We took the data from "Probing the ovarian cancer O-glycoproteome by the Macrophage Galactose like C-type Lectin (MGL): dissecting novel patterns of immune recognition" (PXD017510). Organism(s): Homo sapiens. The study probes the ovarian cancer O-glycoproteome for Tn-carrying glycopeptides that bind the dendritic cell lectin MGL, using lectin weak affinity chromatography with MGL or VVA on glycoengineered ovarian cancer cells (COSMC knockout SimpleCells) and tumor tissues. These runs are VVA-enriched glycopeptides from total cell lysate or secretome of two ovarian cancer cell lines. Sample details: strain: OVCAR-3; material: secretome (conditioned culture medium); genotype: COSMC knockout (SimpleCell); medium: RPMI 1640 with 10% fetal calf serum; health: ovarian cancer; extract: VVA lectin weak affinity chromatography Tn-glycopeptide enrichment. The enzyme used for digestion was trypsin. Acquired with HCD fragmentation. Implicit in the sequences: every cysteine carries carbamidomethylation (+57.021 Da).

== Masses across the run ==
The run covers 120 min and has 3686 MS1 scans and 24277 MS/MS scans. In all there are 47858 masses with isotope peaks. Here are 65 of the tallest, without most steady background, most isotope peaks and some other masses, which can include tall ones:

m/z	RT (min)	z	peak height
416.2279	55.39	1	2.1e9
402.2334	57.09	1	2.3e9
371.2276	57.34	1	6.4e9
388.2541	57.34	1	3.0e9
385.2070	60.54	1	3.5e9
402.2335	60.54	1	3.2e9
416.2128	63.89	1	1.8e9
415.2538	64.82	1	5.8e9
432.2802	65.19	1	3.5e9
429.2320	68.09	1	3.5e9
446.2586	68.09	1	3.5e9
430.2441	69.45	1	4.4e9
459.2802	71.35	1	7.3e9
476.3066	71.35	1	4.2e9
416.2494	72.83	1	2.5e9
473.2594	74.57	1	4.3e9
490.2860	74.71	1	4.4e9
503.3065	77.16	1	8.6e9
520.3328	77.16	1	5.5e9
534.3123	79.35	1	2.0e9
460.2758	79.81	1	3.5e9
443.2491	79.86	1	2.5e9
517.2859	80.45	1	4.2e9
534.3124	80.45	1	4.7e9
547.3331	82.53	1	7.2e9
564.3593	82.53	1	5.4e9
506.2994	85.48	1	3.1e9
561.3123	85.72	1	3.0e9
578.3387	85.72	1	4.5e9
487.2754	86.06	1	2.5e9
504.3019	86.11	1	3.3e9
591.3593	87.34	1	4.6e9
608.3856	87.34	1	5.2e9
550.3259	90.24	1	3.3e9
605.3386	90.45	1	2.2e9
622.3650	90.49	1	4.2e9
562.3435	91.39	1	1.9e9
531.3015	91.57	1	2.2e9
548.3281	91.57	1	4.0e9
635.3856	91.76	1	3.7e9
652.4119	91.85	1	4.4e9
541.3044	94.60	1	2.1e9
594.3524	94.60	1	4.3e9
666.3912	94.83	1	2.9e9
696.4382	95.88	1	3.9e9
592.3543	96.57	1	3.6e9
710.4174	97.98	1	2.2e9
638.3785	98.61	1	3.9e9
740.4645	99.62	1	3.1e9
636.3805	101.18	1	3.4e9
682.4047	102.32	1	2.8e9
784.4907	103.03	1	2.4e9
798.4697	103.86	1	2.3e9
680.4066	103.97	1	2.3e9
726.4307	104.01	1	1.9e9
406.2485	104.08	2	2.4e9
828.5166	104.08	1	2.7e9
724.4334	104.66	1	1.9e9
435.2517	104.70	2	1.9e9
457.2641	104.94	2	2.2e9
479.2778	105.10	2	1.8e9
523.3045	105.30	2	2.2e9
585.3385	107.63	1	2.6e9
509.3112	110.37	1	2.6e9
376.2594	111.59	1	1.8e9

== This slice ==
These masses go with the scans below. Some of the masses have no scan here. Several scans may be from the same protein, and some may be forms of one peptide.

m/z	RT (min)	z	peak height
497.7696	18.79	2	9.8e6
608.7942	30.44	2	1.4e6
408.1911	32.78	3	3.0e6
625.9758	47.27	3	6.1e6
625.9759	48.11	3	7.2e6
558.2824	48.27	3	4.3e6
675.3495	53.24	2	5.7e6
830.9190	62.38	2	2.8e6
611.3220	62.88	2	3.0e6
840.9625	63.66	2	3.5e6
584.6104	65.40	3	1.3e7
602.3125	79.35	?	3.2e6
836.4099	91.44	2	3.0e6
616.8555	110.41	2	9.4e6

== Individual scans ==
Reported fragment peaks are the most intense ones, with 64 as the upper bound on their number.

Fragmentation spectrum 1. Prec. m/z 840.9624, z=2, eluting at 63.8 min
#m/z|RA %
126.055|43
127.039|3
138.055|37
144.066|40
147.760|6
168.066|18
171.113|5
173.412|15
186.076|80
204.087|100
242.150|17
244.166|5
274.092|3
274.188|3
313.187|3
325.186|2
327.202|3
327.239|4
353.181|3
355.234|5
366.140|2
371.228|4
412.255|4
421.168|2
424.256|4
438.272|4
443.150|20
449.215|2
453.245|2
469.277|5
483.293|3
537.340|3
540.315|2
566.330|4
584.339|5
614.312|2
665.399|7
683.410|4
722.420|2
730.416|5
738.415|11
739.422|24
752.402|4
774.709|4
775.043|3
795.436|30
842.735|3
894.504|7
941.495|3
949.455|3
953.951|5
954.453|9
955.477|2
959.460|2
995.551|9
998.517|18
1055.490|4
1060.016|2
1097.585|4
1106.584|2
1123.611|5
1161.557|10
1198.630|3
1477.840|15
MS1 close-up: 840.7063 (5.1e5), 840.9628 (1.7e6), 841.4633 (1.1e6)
Explained peaks: 244.166 is y2 | 412.255 is y4 | 469.277 is y5 | 540.315 is y6 | 941.495 is y8 | 998.517 is y9 | 1097.585 is y10 | 1198.630 is y11 | 171.113 is b2 | 242.150 is b3 | 355.234 is b4 | 483.293 is b5 | 584.339 is b6 | 683.410 is b7 | 566.330 is b6-18 | 665.399 is b7-18 | 722.420 is b8-18 | 327.239 is a4
Peptide: VAALQTVGPT[HexNAc]AGPAPK (strong)

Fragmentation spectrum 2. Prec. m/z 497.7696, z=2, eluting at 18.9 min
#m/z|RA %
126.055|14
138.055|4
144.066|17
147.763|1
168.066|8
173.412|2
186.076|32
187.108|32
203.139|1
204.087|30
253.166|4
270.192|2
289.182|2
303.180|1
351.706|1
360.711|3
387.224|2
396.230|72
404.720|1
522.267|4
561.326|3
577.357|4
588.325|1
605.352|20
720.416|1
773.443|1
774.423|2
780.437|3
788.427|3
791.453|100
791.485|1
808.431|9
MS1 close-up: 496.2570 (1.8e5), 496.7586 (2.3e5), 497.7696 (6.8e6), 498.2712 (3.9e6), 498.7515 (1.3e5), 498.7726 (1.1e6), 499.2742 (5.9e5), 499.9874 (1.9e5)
Explained peaks: none
Peptide: unidentified

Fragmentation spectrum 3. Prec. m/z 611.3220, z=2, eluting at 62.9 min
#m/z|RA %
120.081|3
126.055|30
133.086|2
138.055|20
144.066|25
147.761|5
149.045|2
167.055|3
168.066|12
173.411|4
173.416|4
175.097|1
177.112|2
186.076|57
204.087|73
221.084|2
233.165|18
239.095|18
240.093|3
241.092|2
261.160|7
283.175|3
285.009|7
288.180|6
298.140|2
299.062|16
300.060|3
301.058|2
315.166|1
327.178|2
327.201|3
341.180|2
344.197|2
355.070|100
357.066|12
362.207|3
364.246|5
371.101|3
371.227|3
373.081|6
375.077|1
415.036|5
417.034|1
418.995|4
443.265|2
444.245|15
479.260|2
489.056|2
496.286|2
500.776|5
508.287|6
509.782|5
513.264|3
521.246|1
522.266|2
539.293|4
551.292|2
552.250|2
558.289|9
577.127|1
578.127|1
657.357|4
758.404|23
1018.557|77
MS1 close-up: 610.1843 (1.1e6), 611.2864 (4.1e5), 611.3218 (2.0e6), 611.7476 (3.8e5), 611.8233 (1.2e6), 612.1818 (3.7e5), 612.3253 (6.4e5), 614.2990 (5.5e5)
Explained peaks: 444.245 is y4 | 558.289 is y5 | 657.357 is y6 | 758.404 is y7 | 261.160 is b2 | 362.207 is b3 | 344.197 is b3-18 | 443.265 is b4-18 | 233.165 is a2 | 138.055 is HexNAc fragment oxonium | 144.066 is HexNAc fragment oxonium | 168.066 is HexNAc-2H2O oxonium | 186.076 is HexNAc-H2O oxonium | 204.087 is HexNAc oxonium | 509.782 is Y0^2 | 1018.557 is Y0 | 298.140 is internal-PAE | 315.166 is internal-TVN | 120.081 is F immonium
Peptide: FIT[Glycan:O-HexNAc1]VNPAEK (strong)

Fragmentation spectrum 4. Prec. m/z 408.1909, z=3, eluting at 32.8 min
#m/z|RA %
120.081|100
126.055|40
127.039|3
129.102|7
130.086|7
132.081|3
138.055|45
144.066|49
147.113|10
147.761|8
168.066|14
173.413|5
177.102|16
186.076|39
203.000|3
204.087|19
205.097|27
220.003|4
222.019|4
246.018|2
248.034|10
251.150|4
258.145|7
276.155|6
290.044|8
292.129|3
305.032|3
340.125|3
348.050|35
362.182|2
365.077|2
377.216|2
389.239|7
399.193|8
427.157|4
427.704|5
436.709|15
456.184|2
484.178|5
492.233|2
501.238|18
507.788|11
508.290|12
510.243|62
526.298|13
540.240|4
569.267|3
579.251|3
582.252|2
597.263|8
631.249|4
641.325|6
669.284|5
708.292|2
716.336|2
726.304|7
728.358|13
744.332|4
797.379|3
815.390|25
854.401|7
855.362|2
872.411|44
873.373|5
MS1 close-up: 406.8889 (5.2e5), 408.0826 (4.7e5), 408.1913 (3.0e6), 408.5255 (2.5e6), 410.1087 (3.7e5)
Explained peaks: 147.113 is y1 | 276.155 is y2 | 389.239 is y3 | 526.298 is y4 | 641.325 is y5 | 728.358 is y6 | 815.390 is y7 | 872.411 is y8 | 436.709 is y8^2 | 205.097 is b2 | 292.129 is b3 | 631.249 is b6 | 744.332 is b7 | 873.373 is b8 | 129.102 is y1-18 | 130.086 is y1-17 | 258.145 is y2-18 | 508.290 is y4-18 | 797.379 is y7-18 | 399.193 is y7-18^2 | 854.401 is y8-18 | 427.704 is y8-18^2 | 855.362 is b8-18 | 177.102 is a2 | 716.336 is a7 | 138.055 is HexNAc fragment oxonium | 144.066 is HexNAc fragment oxonium | 168.066 is HexNAc-2H2O oxonium | 186.076 is HexNAc-H2O oxonium | 204.087 is HexNAc oxonium | 510.243 is Y0^2 | 251.150 is internal-HL | 340.125 is internal-SDH | 427.157 is internal-SSDH | 120.081 is F immonium
Peptide: FGSSDHLEK and O-linked sugar of composition HexNAc1 (+203.079 Da), position not fixed by the fragments (strong)

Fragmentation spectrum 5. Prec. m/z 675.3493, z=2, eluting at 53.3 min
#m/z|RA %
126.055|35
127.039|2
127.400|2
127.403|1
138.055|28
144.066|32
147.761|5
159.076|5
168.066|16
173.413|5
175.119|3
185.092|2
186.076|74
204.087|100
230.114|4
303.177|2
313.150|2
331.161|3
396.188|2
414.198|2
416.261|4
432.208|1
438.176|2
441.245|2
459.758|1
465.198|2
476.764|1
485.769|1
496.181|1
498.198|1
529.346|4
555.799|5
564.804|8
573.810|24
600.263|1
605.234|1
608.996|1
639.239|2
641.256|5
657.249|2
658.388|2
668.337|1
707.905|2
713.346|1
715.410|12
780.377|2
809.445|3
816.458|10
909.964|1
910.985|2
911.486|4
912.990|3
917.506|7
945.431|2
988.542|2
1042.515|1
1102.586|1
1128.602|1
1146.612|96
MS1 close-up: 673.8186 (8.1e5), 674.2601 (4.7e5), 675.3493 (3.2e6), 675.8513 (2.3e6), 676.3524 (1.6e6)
Explained peaks: 175.119 is y1 | 303.177 is y2 | 416.261 is y3 | 529.346 is y4 | 658.388 is y5 | 715.410 is y6 | 816.458 is y7 | 917.506 is y8 | 988.542 is y9 | 159.076 is b2 | 230.114 is b3 | 331.161 is b4 | 432.208 is b5 | 485.769 is y9-18^2 | 313.150 is b4-18 | 414.198 is b5-18 | 600.263 is b7-18 | 713.346 is b8-18 | 138.055 is HexNAc fragment oxonium | 144.066 is HexNAc fragment oxonium | 168.066 is HexNAc-2H2O oxonium | 186.076 is HexNAc-H2O oxonium | 204.087 is HexNAc oxonium | 573.810 is Y0^2 | 1146.612 is Y0
Peptide: TGATTGELLQR, carrying O-linked sugar of composition HexNAc1 (+203.079 Da) at an undetermined site (strong)

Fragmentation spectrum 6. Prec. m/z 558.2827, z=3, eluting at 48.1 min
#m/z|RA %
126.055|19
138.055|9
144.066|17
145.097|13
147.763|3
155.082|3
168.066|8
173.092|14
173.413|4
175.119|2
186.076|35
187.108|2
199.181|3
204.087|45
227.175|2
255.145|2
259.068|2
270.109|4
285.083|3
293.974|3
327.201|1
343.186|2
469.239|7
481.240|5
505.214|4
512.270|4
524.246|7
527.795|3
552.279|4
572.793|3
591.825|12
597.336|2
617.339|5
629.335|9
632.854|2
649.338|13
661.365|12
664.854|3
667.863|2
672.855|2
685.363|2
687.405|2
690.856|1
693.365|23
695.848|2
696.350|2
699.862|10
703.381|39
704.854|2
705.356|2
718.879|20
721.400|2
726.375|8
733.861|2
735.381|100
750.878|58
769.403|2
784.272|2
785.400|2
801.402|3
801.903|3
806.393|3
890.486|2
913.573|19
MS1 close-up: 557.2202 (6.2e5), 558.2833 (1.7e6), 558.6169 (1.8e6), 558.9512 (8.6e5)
Explained peaks: 175.119 is y1 | 785.400 is y7 | 527.795 is y9^2 | 591.825 is y11^2 | 649.338 is y12^2 | 699.862 is y13^2 | 173.092 is b2 | 685.363 is b7 | 343.186 is b7^2 | 255.145 is y2-17 | 721.400 is y7-64 | 617.339 is y12-64^2 | 667.863 is y13-64^2 | 690.856 is y13-18^2 | 155.082 is b2-18 | 270.109 is b3-18 | 145.097 is a2 | 138.055 is HexNAc fragment oxonium | 144.066 is HexNAc fragment oxonium | 168.066 is HexNAc-2H2O oxonium | 186.076 is HexNAc-H2O oxonium | 204.087 is HexNAc oxonium | 735.381 is Y0^2
Peptide: ATDGALRPM[Oxidation]PTAPR plus O-linked sugar of composition HexNAc1 (+203.079 Da), site not determined (strong)

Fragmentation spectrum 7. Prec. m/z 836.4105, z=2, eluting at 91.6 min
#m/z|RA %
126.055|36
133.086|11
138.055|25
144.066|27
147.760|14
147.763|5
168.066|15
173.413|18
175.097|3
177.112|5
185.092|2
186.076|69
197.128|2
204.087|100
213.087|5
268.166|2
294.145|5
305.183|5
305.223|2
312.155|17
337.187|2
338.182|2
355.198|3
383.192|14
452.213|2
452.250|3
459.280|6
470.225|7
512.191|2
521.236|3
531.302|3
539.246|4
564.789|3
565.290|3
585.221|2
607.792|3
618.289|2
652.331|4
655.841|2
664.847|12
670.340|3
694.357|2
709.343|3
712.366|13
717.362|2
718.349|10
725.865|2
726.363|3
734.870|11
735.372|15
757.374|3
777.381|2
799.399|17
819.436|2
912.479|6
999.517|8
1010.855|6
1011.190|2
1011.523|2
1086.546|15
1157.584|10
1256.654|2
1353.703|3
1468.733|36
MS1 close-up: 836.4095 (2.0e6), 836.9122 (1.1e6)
Explained peaks: 305.183 is y3 | 452.250 is y4 | 712.366 is y6 | 799.399 is y7 | 912.479 is y8 | 999.517 is y9 | 1086.546 is y10 | 1157.584 is y11 | 1256.654 is y12 | 1353.703 is y13 | 213.087 is b2 | 312.155 is b3 | 383.192 is b4 | 470.225 is b5 | 670.340 is b7 | 757.374 is b8 | 694.357 is y6-18 | 294.145 is b3-18 | 452.213 is b5-18 | 539.246 is b6-18 | 652.331 is b7-18 | 185.092 is a2 | 355.198 is a4 | 138.055 is HexNAc fragment oxonium | 144.066 is HexNAc fragment oxonium | 168.066 is HexNAc-2H2O oxonium | 186.076 is HexNAc-H2O oxonium | 204.087 is HexNAc oxonium | 734.870 is Y0^2 | 1468.733 is Y0 | 197.128 is internal-PV | 268.166 is internal-PVA | 735.372 is Y0^2 M+1
Peptide: DPVASSLSPYFGTK + O-linked sugar of composition HexNAc1 (+203.079 Da) (site open) (strong)

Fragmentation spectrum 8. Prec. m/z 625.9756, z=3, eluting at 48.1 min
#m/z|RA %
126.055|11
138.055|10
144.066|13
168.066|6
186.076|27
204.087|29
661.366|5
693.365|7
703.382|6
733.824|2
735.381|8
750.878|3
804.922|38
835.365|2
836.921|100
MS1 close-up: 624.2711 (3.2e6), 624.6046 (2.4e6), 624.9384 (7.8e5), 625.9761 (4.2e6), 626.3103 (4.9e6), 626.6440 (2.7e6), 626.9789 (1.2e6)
Explained peaks: none
Peptide: unidentified

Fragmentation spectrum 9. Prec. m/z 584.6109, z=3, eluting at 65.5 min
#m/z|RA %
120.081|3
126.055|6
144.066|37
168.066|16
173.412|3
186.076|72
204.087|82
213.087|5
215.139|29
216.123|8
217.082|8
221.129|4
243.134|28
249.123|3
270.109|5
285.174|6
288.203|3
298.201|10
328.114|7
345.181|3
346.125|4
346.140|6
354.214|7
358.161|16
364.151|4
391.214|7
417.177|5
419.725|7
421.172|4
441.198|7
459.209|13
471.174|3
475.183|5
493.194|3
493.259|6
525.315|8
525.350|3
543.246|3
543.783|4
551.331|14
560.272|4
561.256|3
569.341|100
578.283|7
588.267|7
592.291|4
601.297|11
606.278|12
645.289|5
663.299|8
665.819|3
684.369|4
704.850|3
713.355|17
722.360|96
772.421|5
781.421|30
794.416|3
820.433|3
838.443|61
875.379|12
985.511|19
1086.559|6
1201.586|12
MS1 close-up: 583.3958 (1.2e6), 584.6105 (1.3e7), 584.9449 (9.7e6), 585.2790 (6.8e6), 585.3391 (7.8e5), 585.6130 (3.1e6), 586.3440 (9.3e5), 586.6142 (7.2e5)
Explained peaks: 493.259 is y5 | 820.433 is y9 | 704.850 is y15^2 | 345.181 is y7-17^2 | 578.283 is prec-18^3 | 120.081 is F immonium
Peptide: GGGGGGGGGNFRGGGRGGFGR at M+1 (weak); else YYNCFQTHVRAHR (very weak)
Different peptides fit this precursor.

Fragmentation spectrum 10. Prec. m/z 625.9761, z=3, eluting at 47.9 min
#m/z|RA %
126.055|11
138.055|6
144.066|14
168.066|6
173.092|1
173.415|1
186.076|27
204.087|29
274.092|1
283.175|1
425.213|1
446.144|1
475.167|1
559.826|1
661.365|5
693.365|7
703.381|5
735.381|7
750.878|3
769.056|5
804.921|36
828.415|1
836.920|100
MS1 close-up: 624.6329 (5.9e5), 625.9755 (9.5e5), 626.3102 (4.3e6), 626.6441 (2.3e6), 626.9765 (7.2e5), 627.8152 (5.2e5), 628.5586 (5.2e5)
Explained peaks: none
Peptide: unassigned

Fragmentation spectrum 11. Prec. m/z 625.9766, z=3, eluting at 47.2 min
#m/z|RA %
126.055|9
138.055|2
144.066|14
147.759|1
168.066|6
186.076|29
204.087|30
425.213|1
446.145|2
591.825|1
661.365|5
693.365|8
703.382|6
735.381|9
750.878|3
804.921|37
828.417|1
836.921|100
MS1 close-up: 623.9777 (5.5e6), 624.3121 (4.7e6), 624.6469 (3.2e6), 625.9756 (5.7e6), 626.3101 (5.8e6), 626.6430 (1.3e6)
Explained peaks: 693.365 is y11^2 | 750.878 is y12^2 | 661.365 is y11-64^2
Peptide: AT[HexNAc]DGALRPM[Oxidation]PT[HexNAc]APR (weak)

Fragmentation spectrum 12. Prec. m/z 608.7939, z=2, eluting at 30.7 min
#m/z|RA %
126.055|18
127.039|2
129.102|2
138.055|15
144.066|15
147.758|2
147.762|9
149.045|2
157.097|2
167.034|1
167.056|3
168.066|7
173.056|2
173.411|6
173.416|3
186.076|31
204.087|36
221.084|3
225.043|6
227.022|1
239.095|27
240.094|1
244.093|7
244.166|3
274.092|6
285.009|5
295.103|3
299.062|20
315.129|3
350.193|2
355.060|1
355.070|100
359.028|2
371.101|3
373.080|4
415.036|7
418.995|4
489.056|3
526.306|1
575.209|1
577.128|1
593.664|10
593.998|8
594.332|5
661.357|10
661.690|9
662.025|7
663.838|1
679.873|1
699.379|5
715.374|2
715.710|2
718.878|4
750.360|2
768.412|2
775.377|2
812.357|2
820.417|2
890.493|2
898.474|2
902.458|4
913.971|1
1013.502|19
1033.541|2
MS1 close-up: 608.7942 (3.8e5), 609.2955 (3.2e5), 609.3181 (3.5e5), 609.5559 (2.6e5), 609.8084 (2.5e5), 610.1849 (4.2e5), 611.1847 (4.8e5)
Explained peaks: 699.379 is y7 | 350.193 is y7^2 | 898.474 is y10 | 173.056 is b2 | 244.093 is b3 | 315.129 is b4 | 138.055 is HexNAc fragment oxonium | 144.066 is HexNAc fragment oxonium | 168.066 is HexNAc-2H2O oxonium | 186.076 is HexNAc-H2O oxonium | 204.087 is HexNAc oxonium | 1013.502 is Y0
Peptide: DGAAPTASAPR, carrying O-linked sugar of composition HexNAc1 (+203.079 Da) at an undetermined site (strong)

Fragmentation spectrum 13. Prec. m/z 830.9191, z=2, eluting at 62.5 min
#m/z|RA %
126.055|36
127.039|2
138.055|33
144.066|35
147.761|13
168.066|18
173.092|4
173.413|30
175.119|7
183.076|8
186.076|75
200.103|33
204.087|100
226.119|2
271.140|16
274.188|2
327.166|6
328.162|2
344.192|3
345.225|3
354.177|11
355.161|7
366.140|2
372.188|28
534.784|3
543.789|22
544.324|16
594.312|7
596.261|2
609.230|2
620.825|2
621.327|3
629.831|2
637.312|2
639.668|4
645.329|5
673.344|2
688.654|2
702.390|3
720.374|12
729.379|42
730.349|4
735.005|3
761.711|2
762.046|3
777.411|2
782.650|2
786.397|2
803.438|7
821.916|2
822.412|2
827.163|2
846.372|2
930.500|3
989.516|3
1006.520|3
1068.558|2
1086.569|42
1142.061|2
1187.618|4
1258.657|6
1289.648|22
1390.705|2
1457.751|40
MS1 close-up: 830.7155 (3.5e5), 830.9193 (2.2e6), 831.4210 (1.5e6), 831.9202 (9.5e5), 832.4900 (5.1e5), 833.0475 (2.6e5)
Explained peaks: 175.119 is y1 | 274.188 is y2 | 345.225 is y3 | 702.390 is y6 | 803.438 is y7 | 989.516 is y8 | 1086.569 is y9 | 543.789 is y9^2 | 1390.705 is y10 | 200.103 is b2 | 271.140 is b3 | 1068.558 is y9-18 | 534.784 is y9-18^2 | 183.076 is b2-17 | 821.916 is prec-18^2 | 822.412 is prec-17^2
Peptide: AQAT[HexNAc]PWTQTQAVR (very weak); else AQATPWT[HexNAc]QTQAVR (very weak); else AQATPWTQT[HexNAc]QAVR (very weak)
The site of the modification is ambiguous.

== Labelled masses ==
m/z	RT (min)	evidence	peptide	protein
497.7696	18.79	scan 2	unlabelled	-
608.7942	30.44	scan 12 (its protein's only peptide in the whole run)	DGAAPTASAPR + O-linked sugar of composition HexNAc1 (+203.079 Da) (site open)	B3GNT9 (rests on one peptide)
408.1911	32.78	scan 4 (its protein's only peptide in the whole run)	FGSSDHLEK with O-linked sugar of composition HexNAc1 (+203.079 Da) (unlocalised)	MANSC1 (rests on one peptide)
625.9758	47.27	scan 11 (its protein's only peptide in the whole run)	AT[HexNAc]DGALRPM[Oxidation]PT[HexNAc]APR (only a guess)	SEMA3F, if the peptide is right (rests on one peptide)
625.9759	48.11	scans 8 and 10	unlabelled	-
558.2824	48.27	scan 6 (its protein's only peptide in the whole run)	ATDGALRPM[Oxidation]PTAPR with O-linked sugar of composition HexNAc1 (+203.079 Da) (unlocalised)	SEMA3F (rests on one peptide)
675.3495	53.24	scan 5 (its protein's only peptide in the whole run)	TGATTGELLQR plus O-linked sugar of composition HexNAc1 (+203.079 Da), site not determined	EDN2 (rests on one peptide)
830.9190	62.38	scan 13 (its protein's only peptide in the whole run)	AQAT[HexNAc]PWTQTQAVR (only a guess)	SEMA3F, if the peptide is right (rests on one peptide)
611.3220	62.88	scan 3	FIT[Glycan:O-HexNAc1]VNPAEK	PTPRG
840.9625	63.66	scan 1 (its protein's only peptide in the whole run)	VAALQTVGPT[HexNAc]AGPAPK	KIAA2013 (rests on one peptide)
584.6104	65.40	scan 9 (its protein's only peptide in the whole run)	GGGGGGGGGNFRGGGRGGFGR at M+1 (uncertain)	GAR1, if the peptide is right (rests on one peptide)
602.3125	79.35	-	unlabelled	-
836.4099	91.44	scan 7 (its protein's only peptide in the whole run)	DPVASSLSPYFGTK and O-linked sugar of composition HexNAc1 (+203.079 Da), position not fixed by the fragments	MINPP1 (rests on one peptide)
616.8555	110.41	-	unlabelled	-